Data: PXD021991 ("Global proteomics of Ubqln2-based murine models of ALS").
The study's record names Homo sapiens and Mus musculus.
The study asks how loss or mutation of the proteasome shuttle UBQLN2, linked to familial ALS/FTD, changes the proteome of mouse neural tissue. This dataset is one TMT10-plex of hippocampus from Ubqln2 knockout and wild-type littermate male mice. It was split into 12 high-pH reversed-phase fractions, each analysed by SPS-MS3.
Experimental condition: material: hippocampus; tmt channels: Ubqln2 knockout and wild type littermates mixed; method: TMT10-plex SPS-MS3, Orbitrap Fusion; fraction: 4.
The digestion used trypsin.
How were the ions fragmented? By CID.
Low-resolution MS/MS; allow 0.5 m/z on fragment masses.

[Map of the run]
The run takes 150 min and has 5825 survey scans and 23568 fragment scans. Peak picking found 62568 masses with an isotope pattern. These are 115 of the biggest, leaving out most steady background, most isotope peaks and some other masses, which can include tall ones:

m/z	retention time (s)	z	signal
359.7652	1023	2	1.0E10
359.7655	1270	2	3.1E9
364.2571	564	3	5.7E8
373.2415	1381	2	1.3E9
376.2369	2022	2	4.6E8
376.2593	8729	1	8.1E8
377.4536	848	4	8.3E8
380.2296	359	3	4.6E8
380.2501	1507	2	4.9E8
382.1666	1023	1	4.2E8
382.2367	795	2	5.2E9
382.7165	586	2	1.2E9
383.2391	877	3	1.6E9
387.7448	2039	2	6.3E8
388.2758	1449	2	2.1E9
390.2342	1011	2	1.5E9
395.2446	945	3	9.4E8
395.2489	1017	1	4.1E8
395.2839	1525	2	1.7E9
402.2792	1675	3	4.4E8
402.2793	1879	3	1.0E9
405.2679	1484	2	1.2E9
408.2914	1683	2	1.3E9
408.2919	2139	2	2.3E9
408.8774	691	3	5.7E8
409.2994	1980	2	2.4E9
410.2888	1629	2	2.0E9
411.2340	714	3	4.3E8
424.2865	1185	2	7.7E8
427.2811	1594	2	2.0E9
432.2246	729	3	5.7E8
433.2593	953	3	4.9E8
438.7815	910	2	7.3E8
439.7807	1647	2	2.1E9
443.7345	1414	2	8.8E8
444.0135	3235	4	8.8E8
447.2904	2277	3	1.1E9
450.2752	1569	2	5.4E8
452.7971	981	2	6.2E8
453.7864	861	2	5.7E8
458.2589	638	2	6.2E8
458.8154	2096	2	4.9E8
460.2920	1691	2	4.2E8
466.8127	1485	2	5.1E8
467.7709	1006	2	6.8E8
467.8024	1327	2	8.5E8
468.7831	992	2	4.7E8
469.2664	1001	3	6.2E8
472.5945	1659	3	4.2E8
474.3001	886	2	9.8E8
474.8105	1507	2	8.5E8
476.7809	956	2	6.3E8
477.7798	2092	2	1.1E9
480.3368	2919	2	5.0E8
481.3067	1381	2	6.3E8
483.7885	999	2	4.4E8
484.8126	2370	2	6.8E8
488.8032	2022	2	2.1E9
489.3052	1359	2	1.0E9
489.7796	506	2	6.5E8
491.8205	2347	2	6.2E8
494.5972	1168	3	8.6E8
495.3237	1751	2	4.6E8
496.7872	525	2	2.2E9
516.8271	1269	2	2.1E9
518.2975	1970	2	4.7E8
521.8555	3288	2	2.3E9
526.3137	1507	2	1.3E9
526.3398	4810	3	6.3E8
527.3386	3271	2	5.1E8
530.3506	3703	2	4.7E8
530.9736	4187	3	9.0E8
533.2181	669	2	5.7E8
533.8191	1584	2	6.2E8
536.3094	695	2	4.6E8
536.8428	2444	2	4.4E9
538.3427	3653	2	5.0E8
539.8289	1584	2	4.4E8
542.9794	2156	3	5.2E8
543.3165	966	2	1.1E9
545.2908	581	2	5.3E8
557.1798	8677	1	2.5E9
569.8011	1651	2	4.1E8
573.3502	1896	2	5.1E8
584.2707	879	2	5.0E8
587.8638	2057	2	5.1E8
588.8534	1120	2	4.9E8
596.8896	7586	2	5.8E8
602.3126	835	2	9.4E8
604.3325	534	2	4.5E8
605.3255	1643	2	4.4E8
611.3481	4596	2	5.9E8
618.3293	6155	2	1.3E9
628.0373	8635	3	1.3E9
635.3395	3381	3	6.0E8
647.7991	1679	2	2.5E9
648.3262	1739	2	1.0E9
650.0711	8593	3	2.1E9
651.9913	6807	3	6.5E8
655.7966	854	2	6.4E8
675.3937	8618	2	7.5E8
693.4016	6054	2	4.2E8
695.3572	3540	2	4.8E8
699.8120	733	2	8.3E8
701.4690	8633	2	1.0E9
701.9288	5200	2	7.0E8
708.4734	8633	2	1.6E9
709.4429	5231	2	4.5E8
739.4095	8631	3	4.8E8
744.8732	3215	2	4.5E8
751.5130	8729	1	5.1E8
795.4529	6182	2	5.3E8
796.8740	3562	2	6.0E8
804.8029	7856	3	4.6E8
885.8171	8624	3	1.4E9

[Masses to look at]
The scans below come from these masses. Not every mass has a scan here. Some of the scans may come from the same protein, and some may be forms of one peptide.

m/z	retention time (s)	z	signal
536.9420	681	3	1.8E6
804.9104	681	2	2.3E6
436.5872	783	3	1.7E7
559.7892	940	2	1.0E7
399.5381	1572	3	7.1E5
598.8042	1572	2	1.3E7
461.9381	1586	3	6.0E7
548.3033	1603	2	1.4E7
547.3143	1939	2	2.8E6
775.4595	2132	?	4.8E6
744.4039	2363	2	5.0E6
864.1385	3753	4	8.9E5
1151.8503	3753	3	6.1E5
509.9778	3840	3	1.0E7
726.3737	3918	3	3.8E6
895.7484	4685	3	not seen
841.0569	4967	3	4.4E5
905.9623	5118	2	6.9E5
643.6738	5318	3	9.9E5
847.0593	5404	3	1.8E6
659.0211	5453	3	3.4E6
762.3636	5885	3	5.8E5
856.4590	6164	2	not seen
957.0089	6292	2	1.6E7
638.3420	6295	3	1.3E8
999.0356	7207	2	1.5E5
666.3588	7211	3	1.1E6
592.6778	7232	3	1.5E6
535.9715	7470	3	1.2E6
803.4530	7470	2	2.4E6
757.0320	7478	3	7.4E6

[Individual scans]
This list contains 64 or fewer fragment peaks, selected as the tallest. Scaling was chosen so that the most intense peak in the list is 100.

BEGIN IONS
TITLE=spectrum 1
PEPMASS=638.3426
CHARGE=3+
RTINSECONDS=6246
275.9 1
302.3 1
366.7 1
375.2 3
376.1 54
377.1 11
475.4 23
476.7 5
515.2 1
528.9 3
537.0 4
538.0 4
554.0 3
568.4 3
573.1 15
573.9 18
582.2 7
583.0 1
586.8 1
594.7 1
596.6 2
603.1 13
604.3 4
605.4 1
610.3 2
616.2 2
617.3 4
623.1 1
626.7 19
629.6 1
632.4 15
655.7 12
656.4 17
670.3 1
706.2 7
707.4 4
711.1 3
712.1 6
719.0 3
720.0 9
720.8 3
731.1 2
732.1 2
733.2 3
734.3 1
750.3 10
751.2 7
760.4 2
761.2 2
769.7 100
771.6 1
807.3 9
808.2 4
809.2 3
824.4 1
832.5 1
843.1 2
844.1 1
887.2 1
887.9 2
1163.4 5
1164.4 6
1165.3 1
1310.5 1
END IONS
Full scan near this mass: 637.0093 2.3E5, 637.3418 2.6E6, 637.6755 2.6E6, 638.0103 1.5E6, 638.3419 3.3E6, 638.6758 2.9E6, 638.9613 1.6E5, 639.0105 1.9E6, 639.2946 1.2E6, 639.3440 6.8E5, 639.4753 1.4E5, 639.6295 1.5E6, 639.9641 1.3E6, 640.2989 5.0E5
Peptide: (tmt)-DETMTPSTAFQVK(tmt) (confidence 99%)
Assignments: 376.1 is y1 | 377.1 is y1 13C | 475.4 is y2 | 554.0 is y8^2 | 573.1 is b9-H2O^2 | 582.2 is b9^2 | 603.1 is y3 | 604.3 is y9^2 | 632.4 is prec-H2O^3 | 655.7 is b10^2 | 706.2 is b4 | 720.0 is b11^2 | 750.3 is y4 | 751.2 is y4 13C | 769.7 is b12^2 | 807.3 is b5 | 808.2 is b5 13C | 1163.4 is b9 | 1310.5 is b10

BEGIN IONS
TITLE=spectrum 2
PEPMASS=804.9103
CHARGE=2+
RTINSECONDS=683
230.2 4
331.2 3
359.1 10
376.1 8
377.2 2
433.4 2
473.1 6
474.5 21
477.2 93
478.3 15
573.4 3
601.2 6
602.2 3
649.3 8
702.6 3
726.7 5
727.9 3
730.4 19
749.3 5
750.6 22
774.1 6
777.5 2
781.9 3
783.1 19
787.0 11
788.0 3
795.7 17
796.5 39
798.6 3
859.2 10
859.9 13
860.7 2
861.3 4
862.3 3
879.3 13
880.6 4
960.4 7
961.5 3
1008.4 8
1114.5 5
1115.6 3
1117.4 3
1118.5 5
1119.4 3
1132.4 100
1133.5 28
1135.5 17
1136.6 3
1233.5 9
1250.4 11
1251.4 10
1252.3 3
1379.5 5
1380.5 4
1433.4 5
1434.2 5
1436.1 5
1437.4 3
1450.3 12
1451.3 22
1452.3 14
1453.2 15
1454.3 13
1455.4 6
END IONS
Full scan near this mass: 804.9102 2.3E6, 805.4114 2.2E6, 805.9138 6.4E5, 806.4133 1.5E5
Peptide: (tmt)-ENQEETGN(deam)TK(tmt) (confidence 99%)
Assignments: 331.2 is a1 | 359.1 is b1 | 376.1 is y1 | 377.2 is y1 13C | 473.1 is b2 | 477.2 is y2 | 478.3 is y2 13C | 573.4 is a3 | 601.2 is b3 | 602.2 is b3 13C | 649.3 is y4 | 730.4 is b4 | 750.6 is y5 | 795.7 is prec-H2O^2 | 859.2 is b5 | 861.3 is y6-H2O | 862.3 is y6-H2O 13C | 879.3 is y6 | 960.4 is b6 | 961.5 is b6 13C | 1008.4 is y7 | 1114.5 is b8-H2O | 1115.6 is b8-H2O 13C | 1118.5 is y8-H2O | 1132.4 is b8 | 1133.5 is b8 13C | 1233.5 is b9 | 1250.4 is y9 | 1251.4 is y9 13C

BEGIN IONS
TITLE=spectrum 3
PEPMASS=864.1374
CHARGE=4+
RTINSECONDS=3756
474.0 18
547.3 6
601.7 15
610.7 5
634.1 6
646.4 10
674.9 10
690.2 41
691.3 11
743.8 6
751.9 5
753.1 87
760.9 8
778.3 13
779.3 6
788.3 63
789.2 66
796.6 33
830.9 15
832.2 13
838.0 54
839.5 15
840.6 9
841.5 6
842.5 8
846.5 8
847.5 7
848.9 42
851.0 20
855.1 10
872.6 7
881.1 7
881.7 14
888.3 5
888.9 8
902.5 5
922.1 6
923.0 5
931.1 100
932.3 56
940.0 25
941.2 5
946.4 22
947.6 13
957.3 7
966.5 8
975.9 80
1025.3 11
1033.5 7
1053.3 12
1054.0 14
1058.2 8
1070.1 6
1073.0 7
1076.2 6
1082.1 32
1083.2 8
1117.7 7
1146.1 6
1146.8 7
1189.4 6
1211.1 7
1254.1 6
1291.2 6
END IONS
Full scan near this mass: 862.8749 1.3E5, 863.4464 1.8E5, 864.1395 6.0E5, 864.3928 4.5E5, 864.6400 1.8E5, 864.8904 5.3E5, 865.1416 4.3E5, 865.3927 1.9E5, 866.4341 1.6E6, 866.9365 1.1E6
Peptide: (tmt)-GEGGC(cam)PC(cam)ESGAGGDASTVAPSASESPAGSSSTLAR (confidence 99%)
Assignments: 547.3 is y5 | 646.4 is b11^2 | 674.9 is b12^2 | 690.2 is b5 | 691.3 is b5 13C | 753.1 is y16^2 | 760.9 is b14^2 | 778.3 is y8 | 788.3 is y17^2 | 838.0 is y18^2 | 881.7 is b17-H2O^2 or b17-NH3^2 | 888.9 is y19^2 | 940.0 is b18^2 | 946.4 is y10 | 947.6 is y10 13C | 975.9 is b19^2 | 1025.3 is y22^2 | 1033.5 is y11 | 1053.3 is y23^2 | 1082.1 is y24^2 | 1117.7 is y25^2 | 1146.1 is y26^2 | 1211.1 is b24^2 | 1254.1 is y28^2

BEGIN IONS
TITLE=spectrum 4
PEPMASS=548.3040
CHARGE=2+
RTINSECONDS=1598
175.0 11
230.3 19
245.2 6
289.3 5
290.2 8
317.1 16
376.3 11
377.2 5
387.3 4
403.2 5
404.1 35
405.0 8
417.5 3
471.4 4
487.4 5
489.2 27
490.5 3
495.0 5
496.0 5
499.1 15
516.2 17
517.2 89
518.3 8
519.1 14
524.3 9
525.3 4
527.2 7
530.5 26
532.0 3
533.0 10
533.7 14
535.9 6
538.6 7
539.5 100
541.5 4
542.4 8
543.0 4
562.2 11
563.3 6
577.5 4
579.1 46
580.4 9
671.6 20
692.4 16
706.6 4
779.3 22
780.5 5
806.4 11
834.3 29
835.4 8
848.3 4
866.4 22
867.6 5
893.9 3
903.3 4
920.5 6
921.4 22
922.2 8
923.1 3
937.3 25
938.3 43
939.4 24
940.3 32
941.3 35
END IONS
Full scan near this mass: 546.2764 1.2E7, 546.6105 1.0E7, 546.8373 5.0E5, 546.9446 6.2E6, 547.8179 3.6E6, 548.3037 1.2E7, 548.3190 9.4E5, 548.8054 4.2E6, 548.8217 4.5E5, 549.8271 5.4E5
Peptide: (tmt)-SSIPGYSR (confidence 98%)
Assignments: 175.0 is y1 | 245.2 is y2-NH3 | 290.2 is y5^2 | 317.1 is b1 | 376.3 is a2 | 404.1 is b2 | 405.0 is b2 13C | 489.2 is a3 | 499.1 is b3-H2O | 517.2 is b3 | 518.3 is b3 13C | 539.5 is prec-H2O^2 | 562.2 is y5-NH3 | 579.1 is y5 | 692.4 is y6 | 779.3 is y7 | 806.4 is a6 | 834.3 is b6 | 835.4 is b6 13C | 903.3 is b7-H2O | 921.4 is b7

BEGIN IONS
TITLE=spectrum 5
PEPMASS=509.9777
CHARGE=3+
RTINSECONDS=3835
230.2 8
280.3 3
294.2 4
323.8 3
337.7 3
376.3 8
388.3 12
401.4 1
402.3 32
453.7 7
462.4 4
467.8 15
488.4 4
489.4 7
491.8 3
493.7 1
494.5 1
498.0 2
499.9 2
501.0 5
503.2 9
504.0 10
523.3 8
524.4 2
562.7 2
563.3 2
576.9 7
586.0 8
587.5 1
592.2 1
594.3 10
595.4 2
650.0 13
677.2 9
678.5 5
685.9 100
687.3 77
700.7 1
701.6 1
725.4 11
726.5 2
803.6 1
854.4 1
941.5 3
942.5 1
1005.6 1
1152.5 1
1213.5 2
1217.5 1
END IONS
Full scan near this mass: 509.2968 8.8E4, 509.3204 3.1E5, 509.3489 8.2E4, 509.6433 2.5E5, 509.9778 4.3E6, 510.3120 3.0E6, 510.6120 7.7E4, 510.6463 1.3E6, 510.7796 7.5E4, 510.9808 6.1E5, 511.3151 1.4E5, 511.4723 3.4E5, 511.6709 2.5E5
Peptide: (tmt)-K(tmt)SEMAFK(tmt) (confidence 99%)
Assignments: 294.2 is b1^2 | 337.7 is b2^2 | 376.3 is y1 | 402.3 is b3^2 | 462.4 is y6-H2O^2 | 467.8 is b4^2 | 503.2 is b5^2 | 523.3 is y2 | 524.4 is y2 13C | 576.9 is b6^2 | 594.3 is y3 | 595.4 is y3 13C | 725.4 is y4 | 726.5 is y4 13C | 854.4 is y5 | 941.5 is y6 | 942.5 is y6 13C | 1005.6 is b5

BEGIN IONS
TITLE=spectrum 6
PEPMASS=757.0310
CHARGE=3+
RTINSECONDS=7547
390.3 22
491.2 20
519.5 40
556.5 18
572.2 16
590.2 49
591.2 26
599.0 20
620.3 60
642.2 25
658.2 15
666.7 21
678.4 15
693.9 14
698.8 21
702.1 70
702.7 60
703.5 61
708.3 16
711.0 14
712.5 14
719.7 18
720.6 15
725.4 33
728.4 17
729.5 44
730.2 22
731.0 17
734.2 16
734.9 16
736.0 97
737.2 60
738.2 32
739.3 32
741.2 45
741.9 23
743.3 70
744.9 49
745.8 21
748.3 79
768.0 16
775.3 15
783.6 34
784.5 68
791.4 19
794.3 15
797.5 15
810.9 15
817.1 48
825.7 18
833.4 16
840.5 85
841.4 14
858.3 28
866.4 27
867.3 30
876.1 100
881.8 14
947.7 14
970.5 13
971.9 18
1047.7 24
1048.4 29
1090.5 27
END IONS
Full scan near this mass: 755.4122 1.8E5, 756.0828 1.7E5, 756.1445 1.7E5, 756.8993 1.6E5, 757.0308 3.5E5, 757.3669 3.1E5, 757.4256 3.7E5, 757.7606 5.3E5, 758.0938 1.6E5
Peptide: (tmt)-MPAISDQDMNAYLAEQSR (confidence 90%)
Assignments: 390.3 is y3 | 519.5 is y4 | 590.2 is y5 | 702.7 is b11^2 | 703.5 is y6 | 729.5 is b5 | 840.5 is b13^2 | 866.4 is y7 | 876.1 is b14^2 | 1048.4 is b17^2

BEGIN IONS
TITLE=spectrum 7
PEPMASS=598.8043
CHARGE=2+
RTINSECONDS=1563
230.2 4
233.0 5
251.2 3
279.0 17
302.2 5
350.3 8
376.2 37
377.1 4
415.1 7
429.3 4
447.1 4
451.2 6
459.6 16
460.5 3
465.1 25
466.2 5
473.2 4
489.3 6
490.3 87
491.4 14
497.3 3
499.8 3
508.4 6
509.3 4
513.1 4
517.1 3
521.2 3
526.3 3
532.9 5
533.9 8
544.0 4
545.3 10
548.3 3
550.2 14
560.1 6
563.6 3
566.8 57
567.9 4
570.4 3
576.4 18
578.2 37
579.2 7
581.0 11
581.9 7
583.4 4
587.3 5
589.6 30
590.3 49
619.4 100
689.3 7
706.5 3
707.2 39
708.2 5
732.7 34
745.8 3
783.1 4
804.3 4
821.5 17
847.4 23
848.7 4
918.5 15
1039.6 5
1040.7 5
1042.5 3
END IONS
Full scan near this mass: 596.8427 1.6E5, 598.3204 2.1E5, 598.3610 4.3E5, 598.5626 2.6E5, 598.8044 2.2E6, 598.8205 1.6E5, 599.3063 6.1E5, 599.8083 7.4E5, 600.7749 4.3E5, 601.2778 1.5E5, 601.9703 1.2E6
Peptide: YDADLENK(tmt) (confidence 99%)
Assignments: 279.0 is b2 | 376.2 is y1 | 377.1 is y1 13C | 447.1 is b4-H2O | 459.6 is y6^2 | 465.1 is b4 | 466.2 is b4 13C | 473.2 is y2-NH3 | 490.3 is y2 | 491.4 is y2 13C | 550.2 is a5 | 560.1 is b5-H2O | 578.2 is b5 | 579.2 is b5 13C | 589.6 is prec-H2O^2 | 619.4 is y3 | 689.3 is b6-H2O | 707.2 is b6 | 708.2 is b6 13C | 804.3 is b7-NH3 | 847.4 is y5 | 918.5 is y6

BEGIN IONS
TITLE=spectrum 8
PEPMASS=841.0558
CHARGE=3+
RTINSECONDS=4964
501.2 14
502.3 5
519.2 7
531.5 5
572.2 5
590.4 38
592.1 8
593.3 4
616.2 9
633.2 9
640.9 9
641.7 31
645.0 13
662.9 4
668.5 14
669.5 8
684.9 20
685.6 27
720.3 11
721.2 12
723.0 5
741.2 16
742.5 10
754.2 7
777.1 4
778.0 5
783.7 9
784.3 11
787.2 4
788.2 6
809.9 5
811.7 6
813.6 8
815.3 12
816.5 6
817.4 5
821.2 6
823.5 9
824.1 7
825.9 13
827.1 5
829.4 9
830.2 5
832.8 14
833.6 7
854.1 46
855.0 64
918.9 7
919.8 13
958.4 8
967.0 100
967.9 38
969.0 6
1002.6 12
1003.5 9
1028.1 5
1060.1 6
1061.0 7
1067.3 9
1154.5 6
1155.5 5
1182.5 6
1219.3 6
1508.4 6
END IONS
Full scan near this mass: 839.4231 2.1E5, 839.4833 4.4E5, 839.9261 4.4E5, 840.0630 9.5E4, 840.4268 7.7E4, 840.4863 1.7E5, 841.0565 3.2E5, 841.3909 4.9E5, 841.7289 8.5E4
Peptide: (ac)-METDAPQPGLASPDSPHDPC(cam)K(tmt) (confidence 90%)
Assignments: 501.2 is b4-H2O | 502.3 is b4-H2O 13C | 519.2 is b4 | 572.2 is b5-H2O | 590.4 is b5 | 616.2 is y3-NH3 | 633.2 is y3 | 641.7 is y9^2 | 645.0 is y16^3 | 668.5 is y17^3 | 684.9 is y10^2 | 720.3 is y11^2 | 777.1 is y12^2 | 783.7 is y20^3 | 809.9 is b16-H2O^2 | 815.3 is b7 | 816.5 is b7 13C | 854.1 is y14^2

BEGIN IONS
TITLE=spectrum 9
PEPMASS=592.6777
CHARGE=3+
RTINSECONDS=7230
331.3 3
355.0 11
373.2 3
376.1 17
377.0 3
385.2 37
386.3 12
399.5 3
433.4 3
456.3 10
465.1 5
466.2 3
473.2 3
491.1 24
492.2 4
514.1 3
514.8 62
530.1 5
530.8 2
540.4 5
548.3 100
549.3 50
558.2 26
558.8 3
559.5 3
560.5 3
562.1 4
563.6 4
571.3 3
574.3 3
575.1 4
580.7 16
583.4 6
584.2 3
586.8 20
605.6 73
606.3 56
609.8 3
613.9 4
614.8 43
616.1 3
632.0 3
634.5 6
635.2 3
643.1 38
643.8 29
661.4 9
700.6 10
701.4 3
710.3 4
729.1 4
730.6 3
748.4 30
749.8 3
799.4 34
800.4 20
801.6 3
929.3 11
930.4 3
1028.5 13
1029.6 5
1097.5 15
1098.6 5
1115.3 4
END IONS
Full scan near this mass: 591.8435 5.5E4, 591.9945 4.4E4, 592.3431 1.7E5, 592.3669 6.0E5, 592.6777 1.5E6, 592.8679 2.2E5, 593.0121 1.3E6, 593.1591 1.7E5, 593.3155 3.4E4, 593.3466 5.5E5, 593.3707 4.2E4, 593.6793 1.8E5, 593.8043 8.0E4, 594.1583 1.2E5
Peptide: (tmt)-ILEETNVSLGDK(tmt) (confidence 99%)
Assignments: 376.1 is y1 | 377.0 is y1 13C | 456.3 is b2 | 491.1 is y2 | 492.2 is y2 13C | 514.8 is b7^2 | 548.3 is y3 | 558.2 is b8^2 | 586.8 is prec-H2O^3 | 614.8 is b9^2 | 643.1 is b10^2 | 661.4 is y4 | 700.6 is b11^2 | 748.4 is y5 | 929.3 is b6 | 930.4 is b6 13C | 1028.5 is b7 | 1029.6 is b7 13C | 1097.5 is b8-H2O | 1098.6 is b8-H2O 13C

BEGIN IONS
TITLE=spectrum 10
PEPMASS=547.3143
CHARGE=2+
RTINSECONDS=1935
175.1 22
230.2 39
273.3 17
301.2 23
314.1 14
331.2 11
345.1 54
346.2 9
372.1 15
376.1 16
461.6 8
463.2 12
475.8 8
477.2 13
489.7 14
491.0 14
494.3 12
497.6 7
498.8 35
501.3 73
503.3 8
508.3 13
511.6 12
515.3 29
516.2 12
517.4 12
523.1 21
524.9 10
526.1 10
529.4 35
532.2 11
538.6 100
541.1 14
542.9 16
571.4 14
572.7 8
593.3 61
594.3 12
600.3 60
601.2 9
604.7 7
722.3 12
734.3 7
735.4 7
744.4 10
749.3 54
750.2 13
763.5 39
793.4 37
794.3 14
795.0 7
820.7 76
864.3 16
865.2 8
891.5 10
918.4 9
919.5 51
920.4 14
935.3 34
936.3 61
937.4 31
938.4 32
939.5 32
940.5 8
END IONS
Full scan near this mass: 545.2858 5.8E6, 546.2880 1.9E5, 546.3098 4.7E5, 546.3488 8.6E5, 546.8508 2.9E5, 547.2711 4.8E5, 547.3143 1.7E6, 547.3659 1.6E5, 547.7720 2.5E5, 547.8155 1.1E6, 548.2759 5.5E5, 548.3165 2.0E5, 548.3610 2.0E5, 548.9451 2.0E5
Peptide: (tmt)-AAEVYGVR (confidence 99%)
Assignments: 175.1 is y1 | 273.3 is a1 | 301.2 is b1 | 314.1 is y3-NH3 | 331.2 is y3 | 372.1 is b2 | 494.3 is y4 | 501.3 is b3 | 538.6 is prec-H2O^2 | 593.3 is y5 | 594.3 is y5 13C | 600.3 is b4 | 601.2 is b4 13C | 722.3 is y6 | 735.4 is a5 | 763.5 is b5 | 793.4 is y7 | 794.3 is y7 13C | 891.5 is a7 | 919.5 is b7 | 920.4 is b7 13C

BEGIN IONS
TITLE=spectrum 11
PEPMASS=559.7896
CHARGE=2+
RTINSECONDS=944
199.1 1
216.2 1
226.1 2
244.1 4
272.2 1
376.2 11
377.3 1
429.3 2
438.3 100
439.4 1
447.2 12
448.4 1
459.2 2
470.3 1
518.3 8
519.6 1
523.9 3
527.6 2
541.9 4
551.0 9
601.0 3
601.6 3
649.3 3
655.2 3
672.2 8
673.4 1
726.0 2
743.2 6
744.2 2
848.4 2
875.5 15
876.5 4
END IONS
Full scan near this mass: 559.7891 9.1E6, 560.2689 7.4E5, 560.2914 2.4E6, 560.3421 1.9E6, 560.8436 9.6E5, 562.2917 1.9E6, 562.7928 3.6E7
Peptide: NEPEMAAK(tmt) (confidence 99%)
Assignments: 244.1 is b2 | 376.2 is y1 | 377.3 is y1 13C | 438.3 is y6^2 | 447.2 is y2 | 518.3 is y3 | 551.0 is prec-H2O^2 | 601.0 is b5 | 649.3 is y4 | 655.2 is b6-NH3 | 672.2 is b6 | 743.2 is b7 | 744.2 is b7 13C | 875.5 is y6 | 876.5 is y6 13C

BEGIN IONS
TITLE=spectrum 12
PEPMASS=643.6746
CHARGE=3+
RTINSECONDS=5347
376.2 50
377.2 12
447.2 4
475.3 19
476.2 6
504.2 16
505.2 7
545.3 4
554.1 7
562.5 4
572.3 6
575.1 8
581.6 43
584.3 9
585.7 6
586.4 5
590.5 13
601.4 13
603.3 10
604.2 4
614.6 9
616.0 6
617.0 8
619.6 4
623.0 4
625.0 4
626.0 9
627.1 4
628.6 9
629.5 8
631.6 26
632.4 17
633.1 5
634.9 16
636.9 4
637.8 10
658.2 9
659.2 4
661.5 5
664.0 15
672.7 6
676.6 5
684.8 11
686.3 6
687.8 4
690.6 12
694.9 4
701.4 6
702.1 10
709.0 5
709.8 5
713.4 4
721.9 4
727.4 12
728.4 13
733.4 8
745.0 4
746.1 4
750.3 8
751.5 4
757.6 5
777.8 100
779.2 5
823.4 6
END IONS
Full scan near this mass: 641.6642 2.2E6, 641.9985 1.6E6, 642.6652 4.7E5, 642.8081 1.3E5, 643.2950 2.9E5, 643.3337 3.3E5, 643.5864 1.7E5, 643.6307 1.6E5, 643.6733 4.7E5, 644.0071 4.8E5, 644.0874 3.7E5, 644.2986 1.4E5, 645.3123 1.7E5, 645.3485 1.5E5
Against scan 1, this peptide measures about 16.00 Da heavier. The peaks in common include scan 1's y1, y2, y3 and y4. Shifted by that mass, divided by the ion's charge: that scan's b5 to 823.4, b9^2 to 590.5, b10^2 to 664.0, b12^2 to 777.8.
Peptide: (tmt)-DETM(ox)TPSTAFQVK(tmt) (confidence 99%)
Assignments: 376.2 is y1 | 377.2 is y1 13C | 475.3 is y2 | 476.2 is y2 13C | 504.2 is b7^2 | 581.6 is b9-H2O^2 | 590.5 is b9^2 | 603.3 is y3 | 637.8 is prec-H2O^3 | 664.0 is b10^2 | 750.3 is y4 | 777.8 is b12^2 | 823.4 is b5

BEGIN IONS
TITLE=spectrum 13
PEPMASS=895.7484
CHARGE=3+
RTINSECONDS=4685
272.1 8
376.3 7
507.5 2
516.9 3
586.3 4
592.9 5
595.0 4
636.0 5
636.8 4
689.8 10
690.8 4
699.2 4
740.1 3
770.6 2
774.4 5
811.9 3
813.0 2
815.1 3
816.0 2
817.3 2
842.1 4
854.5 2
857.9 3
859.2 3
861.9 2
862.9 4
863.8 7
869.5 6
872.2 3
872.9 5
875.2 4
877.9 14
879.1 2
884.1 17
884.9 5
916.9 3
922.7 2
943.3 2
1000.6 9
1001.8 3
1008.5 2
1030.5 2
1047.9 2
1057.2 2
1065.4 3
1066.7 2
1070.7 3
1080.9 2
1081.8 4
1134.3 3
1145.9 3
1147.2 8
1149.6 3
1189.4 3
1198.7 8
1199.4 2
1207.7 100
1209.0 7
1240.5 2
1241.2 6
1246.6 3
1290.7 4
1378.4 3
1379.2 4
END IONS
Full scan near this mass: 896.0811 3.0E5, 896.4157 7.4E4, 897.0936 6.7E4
Peptide: (tmt)-DAQMVHSN(deam)ALNEDTQDELGDPR (confidence 55%); alternatively (tmt)-DAQMVHSNALN(deam)EDTQDELGDPR (confidence 10%); alternatively none of these (confidence 35%)
Assignments for the first candidate: 272.1 is y2 | 774.4 is b5 | 1000.6 is b16^2 | 1030.5 is y9 | 1207.7 is b20^2

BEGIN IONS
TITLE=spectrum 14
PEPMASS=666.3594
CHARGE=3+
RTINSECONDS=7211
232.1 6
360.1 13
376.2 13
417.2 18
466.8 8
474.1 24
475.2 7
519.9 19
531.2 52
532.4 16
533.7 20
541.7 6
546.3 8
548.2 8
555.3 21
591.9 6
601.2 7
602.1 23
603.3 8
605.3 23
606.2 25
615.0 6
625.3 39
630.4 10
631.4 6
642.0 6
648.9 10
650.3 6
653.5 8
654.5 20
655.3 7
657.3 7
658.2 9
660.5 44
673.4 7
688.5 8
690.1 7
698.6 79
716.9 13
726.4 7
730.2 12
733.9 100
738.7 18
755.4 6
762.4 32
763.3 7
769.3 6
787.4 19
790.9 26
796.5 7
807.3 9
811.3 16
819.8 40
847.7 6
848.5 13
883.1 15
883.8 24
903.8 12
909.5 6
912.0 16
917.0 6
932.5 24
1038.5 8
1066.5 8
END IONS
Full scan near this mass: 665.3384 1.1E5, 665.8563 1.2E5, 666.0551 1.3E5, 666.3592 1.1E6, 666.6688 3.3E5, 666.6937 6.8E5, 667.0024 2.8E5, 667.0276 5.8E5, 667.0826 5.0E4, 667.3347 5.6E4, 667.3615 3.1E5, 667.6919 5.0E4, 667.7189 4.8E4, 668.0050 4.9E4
Peptide: (tmt)-GPDLALLEATGGAAGGGGAGR (confidence 99%)
Assignments: 232.1 is y2 | 360.1 is y4 | 417.2 is y5 | 474.1 is y6 | 475.2 is y6 13C | 519.9 is b8^2 | 531.2 is y7 | 601.2 is y15^2 | 602.1 is y8 | 603.3 is y8 13C | 606.2 is b10^2 | 625.3 is b11-H2O^2 | 648.9 is y16-H2O^2 | 658.2 is y16^2 | 660.5 is prec-H2O^3 | 673.4 is y9 | 698.6 is b13^2 | 730.2 is y10 | 733.9 is b14^2 | 762.4 is b15^2 | 787.4 is y11 | 790.9 is b16^2 | 796.5 is b6 | 807.3 is y19^2 | 819.8 is b17^2 | 883.8 is b19^2 | 909.5 is b7 | 912.0 is b20^2 | 1038.5 is b8

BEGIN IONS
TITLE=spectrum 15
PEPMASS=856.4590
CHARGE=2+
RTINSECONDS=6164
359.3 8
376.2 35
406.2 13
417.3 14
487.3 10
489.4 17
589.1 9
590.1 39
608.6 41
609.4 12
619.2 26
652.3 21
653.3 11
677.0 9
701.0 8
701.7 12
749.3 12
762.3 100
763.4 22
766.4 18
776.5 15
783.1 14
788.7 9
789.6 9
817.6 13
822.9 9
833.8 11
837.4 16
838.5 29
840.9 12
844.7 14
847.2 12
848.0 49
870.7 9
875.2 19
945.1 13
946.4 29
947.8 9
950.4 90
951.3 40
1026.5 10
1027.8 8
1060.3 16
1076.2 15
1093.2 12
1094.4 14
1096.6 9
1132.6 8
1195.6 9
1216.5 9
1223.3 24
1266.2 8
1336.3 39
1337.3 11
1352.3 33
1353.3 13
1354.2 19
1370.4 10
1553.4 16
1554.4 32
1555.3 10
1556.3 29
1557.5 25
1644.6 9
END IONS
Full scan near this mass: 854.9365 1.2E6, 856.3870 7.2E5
Peptide: (tmt)-EQC(cam)DLANYLK(tmt) (confidence 99%)
Assignments: 359.3 is b1 | 376.2 is y1 | 487.3 is b2 | 489.4 is y2 | 619.2 is a3 | 652.3 is y3 | 653.3 is y3 13C | 749.3 is y4-NH3 | 762.3 is b4 | 763.4 is b4 13C | 766.4 is y4 | 837.4 is y5 | 875.2 is b5 | 946.4 is b6 | 950.4 is y6 | 951.3 is y6 13C | 1060.3 is b7 | 1223.3 is b8 | 1336.3 is b9 | 1337.3 is b9 13C

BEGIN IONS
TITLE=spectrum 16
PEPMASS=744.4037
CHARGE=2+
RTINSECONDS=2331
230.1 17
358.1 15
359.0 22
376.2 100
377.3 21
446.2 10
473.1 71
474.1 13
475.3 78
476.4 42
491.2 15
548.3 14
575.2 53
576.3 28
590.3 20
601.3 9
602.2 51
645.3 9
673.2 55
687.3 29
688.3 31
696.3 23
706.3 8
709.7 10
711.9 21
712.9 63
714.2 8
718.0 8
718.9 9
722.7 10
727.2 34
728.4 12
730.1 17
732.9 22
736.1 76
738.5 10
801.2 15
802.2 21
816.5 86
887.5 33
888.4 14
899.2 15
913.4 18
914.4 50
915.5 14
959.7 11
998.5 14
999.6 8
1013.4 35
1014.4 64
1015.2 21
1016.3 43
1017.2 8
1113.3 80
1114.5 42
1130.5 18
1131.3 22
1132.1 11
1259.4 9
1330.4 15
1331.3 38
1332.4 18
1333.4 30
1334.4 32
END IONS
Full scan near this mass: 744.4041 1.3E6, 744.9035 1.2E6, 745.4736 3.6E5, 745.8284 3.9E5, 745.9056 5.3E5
Peptide: (tmt)-ESEPEPDVK(tmt) (confidence 99%)
Assignments: 359.0 is b1 | 376.2 is y1 | 377.3 is y1 13C | 446.2 is b2 | 475.3 is y2 | 575.2 is b3 | 590.3 is y3 | 687.3 is y4 | 816.5 is y5 | 913.4 is y6 | 1013.4 is b7

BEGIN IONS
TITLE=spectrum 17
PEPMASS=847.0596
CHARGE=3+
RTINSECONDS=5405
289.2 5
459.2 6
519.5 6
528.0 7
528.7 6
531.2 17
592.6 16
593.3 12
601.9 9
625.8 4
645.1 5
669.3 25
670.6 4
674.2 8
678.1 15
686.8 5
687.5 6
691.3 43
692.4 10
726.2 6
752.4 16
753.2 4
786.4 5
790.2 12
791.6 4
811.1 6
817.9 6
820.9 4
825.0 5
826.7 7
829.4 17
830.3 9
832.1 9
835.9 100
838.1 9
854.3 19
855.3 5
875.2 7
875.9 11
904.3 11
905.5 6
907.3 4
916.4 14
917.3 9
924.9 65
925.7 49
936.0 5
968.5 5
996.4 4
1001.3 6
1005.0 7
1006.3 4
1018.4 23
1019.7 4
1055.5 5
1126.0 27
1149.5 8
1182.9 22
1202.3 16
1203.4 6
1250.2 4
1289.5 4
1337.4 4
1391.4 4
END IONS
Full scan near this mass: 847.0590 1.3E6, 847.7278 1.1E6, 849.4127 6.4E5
Peptide: (tmt)-DNPLGQNSFSTMNNVC(cam)NQNR (confidence 99%)
Assignments: 289.2 is y2 | 459.2 is b2 | 531.2 is y4 | 601.9 is b9^2 | 625.8 is y10^2 | 669.3 is b4 or y11^2 | 674.2 is y5-NH3 | 686.8 is b11-H2O^2 | 691.3 is y5 | 692.4 is y5 13C | 726.2 is b5 | 752.4 is b12-H2O^2 | 786.4 is y13^2 | 790.2 is y6 | 854.3 is b6 | 855.3 is b6 13C | 875.9 is b14^2 | 904.3 is y7 | 905.5 is y7 13C | 907.3 is y15^2 | 916.4 is b15-H2O^2 or b15-NH3^2 | 924.9 is b15^2 | 936.0 is y16^2 | 968.5 is b7 | 1001.3 is y8-NH3 | 1005.0 is b16^2 | 1018.4 is y8 | 1055.5 is b8 | 1126.0 is b18^2 | 1149.5 is y9 | 1182.9 is b19^2 | 1202.3 is b9 | 1203.4 is b9 13C | 1289.5 is b10 | 1337.4 is y11

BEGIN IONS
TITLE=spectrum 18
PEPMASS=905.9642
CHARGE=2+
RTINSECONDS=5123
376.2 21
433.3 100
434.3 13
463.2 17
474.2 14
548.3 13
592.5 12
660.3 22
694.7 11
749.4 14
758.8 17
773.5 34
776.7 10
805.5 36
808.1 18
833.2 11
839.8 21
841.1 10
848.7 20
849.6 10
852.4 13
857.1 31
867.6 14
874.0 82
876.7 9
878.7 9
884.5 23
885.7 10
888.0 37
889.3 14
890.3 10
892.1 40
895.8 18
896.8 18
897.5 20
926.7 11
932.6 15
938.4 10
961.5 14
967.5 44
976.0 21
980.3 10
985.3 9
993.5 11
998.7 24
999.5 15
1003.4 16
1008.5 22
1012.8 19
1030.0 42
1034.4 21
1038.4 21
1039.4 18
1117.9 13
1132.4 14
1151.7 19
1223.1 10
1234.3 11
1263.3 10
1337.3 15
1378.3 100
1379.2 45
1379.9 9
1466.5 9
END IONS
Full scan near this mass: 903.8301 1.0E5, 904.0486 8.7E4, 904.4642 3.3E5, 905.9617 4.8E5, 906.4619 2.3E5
Peptide: (tmt)-DESVITEEMN(deam)GK(tmt) (confidence 99%)
Assignments: 376.2 is y1 | 433.3 is y2 | 434.3 is y2 13C | 474.2 is b2 | 548.3 is y3 | 660.3 is b4 | 773.5 is b5 | 808.1 is y5 | 985.3 is b7-H2O | 1003.4 is b7 | 1038.4 is y7 | 1039.4 is y7 13C | 1132.4 is b8 | 1151.7 is y8 | 1466.5 is y11

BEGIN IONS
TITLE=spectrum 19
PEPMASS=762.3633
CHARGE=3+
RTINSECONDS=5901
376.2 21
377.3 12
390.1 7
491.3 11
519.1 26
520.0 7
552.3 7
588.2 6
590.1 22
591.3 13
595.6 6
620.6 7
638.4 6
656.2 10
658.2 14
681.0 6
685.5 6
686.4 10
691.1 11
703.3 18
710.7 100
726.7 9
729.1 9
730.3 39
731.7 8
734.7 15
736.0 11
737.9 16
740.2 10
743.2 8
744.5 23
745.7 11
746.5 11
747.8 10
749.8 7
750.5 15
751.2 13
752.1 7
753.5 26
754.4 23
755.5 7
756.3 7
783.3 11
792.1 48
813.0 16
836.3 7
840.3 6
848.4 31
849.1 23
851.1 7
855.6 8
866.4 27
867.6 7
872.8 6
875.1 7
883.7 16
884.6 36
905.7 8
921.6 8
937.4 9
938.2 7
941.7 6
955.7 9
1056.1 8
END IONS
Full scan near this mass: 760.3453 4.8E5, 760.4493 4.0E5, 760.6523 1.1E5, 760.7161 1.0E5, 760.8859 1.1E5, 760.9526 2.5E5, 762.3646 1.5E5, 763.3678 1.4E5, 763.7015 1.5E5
Relative to scan 6, this peptide measures about 16.00 Da heavier. The peaks in common include that scan's y3, y4, y5, y6 and y7. Shifted by that mass, divided by the ion's charge: that scan's b11^2 to 710.7, b13^2 to 848.4, b14^2 to 883.7, b17^2 to 1056.1.
Peptide: (tmt)-M(ox)PAISDQDMNAYLAEQSR (confidence 95%)
Assignments: 390.1 is y3 | 519.1 is y4 | 520.0 is y4 13C | 590.1 is y5 | 658.2 is b4 | 703.3 is y6 | 710.7 is b11^2 | 792.1 is b12^2 | 848.4 is b13^2 | 866.4 is y7 | 883.7 is b14^2 | 937.4 is y8 | 1056.1 is b17^2

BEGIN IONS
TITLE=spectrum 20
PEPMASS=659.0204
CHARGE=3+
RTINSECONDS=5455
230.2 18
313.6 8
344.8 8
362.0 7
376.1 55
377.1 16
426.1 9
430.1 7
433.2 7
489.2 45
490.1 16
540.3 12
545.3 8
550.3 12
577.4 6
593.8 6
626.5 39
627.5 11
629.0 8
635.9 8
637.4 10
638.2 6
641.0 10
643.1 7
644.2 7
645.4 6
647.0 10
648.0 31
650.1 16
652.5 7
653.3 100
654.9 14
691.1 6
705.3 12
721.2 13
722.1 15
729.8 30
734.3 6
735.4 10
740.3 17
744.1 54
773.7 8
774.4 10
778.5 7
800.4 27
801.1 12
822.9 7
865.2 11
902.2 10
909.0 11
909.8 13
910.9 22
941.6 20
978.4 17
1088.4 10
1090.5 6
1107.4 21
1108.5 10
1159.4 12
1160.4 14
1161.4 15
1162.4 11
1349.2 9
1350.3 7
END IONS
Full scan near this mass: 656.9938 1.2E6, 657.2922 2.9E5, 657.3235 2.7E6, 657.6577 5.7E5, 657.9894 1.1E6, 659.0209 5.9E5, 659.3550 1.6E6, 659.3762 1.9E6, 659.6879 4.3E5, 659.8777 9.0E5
Peptide: (tmt)-AEFQC(cam)LEQNHLK(tmt) (confidence 99%)
Assignments: 313.6 is y3^2 | 376.1 is y1 | 377.1 is y1 13C | 430.1 is b2 | 433.2 is b5^2 | 489.2 is y2 | 490.1 is y2 13C | 545.3 is b7-H2O^2 | 577.4 is b3 | 626.5 is y3 | 627.5 is y3 13C | 635.9 is y8^2 | 653.3 is prec-H2O^3 | 705.3 is b4 | 740.3 is y4 | 744.1 is b10^2 | 773.7 is y10^2 | 800.4 is b11^2 | 865.2 is b5 | 978.4 is b6 | 1090.5 is b7-NH3 | 1107.4 is b7 | 1108.5 is b7 13C

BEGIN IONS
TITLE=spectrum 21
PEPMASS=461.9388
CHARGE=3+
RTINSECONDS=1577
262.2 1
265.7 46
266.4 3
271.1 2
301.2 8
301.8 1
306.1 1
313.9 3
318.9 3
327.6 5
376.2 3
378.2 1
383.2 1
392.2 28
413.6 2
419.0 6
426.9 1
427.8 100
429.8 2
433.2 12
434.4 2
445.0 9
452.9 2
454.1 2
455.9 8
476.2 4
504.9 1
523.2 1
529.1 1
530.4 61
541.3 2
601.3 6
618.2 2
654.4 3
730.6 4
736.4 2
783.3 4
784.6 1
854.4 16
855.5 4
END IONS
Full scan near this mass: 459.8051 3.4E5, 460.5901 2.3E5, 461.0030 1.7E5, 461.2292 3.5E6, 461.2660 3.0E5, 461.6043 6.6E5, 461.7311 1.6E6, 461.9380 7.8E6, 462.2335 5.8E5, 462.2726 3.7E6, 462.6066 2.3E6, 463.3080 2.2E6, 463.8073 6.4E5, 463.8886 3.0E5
Peptide: (tmt)-SHSLEAPGK(tmt) (confidence 99%)
Assignments: 265.7 is y3^2 | 301.2 is y4^2 | 327.6 is b4^2 | 376.2 is y1 | 392.2 is b5^2 | 427.8 is b6^2 | 433.2 is y2 | 434.4 is y2 13C | 455.9 is prec-H2O^3 | 476.2 is b7^2 | 530.4 is y3 | 541.3 is b3 | 601.3 is y4 | 654.4 is b4 | 783.3 is b5 | 854.4 is b6 | 855.5 is b6 13C

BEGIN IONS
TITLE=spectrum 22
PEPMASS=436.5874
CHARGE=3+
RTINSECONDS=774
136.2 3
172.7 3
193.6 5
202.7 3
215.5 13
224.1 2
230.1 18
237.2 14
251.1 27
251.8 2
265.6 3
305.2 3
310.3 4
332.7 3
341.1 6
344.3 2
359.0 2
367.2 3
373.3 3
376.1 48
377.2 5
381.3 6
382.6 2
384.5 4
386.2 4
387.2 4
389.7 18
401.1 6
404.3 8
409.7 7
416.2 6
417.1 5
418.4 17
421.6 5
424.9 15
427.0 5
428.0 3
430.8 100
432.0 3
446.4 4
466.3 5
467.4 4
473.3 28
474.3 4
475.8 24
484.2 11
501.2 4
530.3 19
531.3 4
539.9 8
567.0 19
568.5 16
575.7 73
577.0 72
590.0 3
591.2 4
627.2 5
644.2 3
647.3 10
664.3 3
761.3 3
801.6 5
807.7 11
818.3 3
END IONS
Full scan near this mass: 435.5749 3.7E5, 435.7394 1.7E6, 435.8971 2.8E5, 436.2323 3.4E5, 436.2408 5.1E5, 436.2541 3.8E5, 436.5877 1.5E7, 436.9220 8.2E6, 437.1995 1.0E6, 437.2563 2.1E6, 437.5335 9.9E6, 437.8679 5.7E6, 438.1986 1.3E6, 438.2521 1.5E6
Peptide: (tmt)-RDYNGPK(tmt) (confidence 99%)
Assignments: 136.2 is immonium Y | 237.2 is y2^2 | 251.1 is b2^2 | 376.1 is y1 | 377.2 is y1 13C | 386.2 is b1 | 389.7 is b4^2 | 404.3 is y5^2 | 418.4 is b5^2 | 430.8 is prec-H2O^3 | 473.3 is y2 | 474.3 is y2 13C | 484.2 is b2-NH3 | 501.2 is b2 | 530.3 is y3 | 531.3 is y3 13C | 644.2 is y4 | 647.3 is b3-NH3 | 664.3 is b3

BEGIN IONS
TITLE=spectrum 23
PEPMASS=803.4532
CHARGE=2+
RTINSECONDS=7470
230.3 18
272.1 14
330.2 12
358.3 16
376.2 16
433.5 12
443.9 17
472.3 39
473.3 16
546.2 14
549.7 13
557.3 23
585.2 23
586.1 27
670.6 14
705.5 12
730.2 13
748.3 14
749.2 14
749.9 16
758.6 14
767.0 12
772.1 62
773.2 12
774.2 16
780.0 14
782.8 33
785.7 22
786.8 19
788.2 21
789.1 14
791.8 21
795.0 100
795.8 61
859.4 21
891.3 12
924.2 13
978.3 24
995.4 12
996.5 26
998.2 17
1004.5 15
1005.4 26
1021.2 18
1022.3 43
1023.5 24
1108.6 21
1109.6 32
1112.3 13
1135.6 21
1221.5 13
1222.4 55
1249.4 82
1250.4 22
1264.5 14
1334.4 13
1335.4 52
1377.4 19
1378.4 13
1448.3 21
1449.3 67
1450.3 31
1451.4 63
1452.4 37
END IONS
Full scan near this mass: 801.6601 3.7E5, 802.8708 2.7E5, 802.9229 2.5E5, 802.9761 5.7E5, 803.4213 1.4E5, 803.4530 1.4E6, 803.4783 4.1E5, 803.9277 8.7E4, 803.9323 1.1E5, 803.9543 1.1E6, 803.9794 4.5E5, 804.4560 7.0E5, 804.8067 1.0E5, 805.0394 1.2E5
Peptide: (tmt)-QNIYC(cam)SLIIPR (confidence 99%)
Assignments: 272.1 is y2 | 330.2 is a1 | 358.3 is b1 | 472.3 is b2 | 473.3 is b2 13C | 557.3 is a3 | 585.2 is b3 | 748.3 is b4 | 995.4 is b6 | 1004.5 is y8-NH3 | 1108.6 is b7

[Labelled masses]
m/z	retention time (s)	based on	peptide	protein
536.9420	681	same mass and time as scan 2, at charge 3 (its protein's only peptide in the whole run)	(tmt)-ENQEETGN(deam)TK(tmt)	Ermn (rests on one peptide)
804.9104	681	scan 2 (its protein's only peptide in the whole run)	(tmt)-ENQEETGN(deam)TK(tmt)	Ermn (rests on one peptide)
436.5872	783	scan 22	(tmt)-RDYNGPK(tmt)	Dlgap3
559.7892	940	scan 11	NEPEMAAK(tmt)	Lrpap1
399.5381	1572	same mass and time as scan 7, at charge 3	YDADLENK(tmt)	Tagln3
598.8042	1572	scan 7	YDADLENK(tmt)	Tagln3
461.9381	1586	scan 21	(tmt)-SHSLEAPGK(tmt)	Dlgap3
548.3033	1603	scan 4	(tmt)-SSIPGYSR	Dlgap3 (or a close relative)
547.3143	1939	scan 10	(tmt)-AAEVYGVR	Tagln3
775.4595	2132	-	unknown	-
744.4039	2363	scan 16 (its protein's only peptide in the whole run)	(tmt)-ESEPEPDVK(tmt)	Akap10 (rests on one peptide)
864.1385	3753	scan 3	(tmt)-GEGGC(cam)PC(cam)ESGAGGDASTVAPSASESPAGSSSTLAR	Tmem132a
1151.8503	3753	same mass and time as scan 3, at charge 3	(tmt)-GEGGC(cam)PC(cam)ESGAGGDASTVAPSASESPAGSSSTLAR	Tmem132a
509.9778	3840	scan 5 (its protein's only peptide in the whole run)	(tmt)-K(tmt)SEMAFK(tmt)	Maged1 (rests on one peptide)
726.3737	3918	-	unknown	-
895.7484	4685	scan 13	(tmt)-DAQMVHSN(deam)ALNEDTQDELGDPR (uncertain)	Lrpap1, if the peptide is right
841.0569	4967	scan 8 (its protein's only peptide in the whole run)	(ac)-METDAPQPGLASPDSPHDPC(cam)K(tmt)	Msi1 (rests on one peptide)
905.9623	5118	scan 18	(tmt)-DESVITEEMN(deam)GK(tmt)	Epb41l2
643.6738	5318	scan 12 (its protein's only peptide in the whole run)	(tmt)-DETM(ox)TPSTAFQVK(tmt)	Cntn1 (rests on one peptide)
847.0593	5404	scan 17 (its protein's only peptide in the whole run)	(tmt)-DNPLGQNSFSTMNNVC(cam)NQNR	Mboat2 (rests on one peptide)
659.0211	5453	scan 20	(tmt)-AEFQC(cam)LEQNHLK(tmt)	Rb1cc1
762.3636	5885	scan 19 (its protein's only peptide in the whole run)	(tmt)-M(ox)PAISDQDMNAYLAEQSR	Plxna4 (rests on one peptide)
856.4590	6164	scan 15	(tmt)-EQC(cam)DLANYLK(tmt)	Rb1cc1
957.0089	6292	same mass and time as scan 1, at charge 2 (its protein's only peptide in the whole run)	(tmt)-DETMTPSTAFQVK(tmt)	Cntn1 (rests on one peptide)
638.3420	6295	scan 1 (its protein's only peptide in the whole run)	(tmt)-DETMTPSTAFQVK(tmt)	Cntn1 (rests on one peptide)
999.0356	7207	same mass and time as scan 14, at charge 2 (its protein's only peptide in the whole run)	(tmt)-GPDLALLEATGGAAGGGGAGR	Kctd13 (rests on one peptide)
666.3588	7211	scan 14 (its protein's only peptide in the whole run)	(tmt)-GPDLALLEATGGAAGGGGAGR	Kctd13 (rests on one peptide)
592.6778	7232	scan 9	(tmt)-ILEETNVSLGDK(tmt)	Mia3
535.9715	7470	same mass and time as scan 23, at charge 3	(tmt)-QNIYC(cam)SLIIPR	Ccdc127
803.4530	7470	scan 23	(tmt)-QNIYC(cam)SLIIPR	Ccdc127
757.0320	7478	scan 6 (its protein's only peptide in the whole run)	(tmt)-MPAISDQDMNAYLAEQSR	Plxna4 (rests on one peptide)

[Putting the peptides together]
- Scans 4, 21 and 22: 3 peptides of Disks large-associated protein 3 (Dlgap3, Q6PFD5). These scans cover residues 183-198 and 447-454 of its 977 residues. 1 of the peptides could also come from a close relative.
- Scans 7 and 10: 2 peptides of Transgelin-3 (Tagln3, Q9R1Q8). These scans cover residues 22-29 and 99-106 of its 199 residues.
- Scans 15 and 20: 2 peptides of RB1-inducible coiled-coil protein 1 (Rb1cc1, Q9ESK9). These scans cover residues 828-837 and 974-985 of its 1588 residues.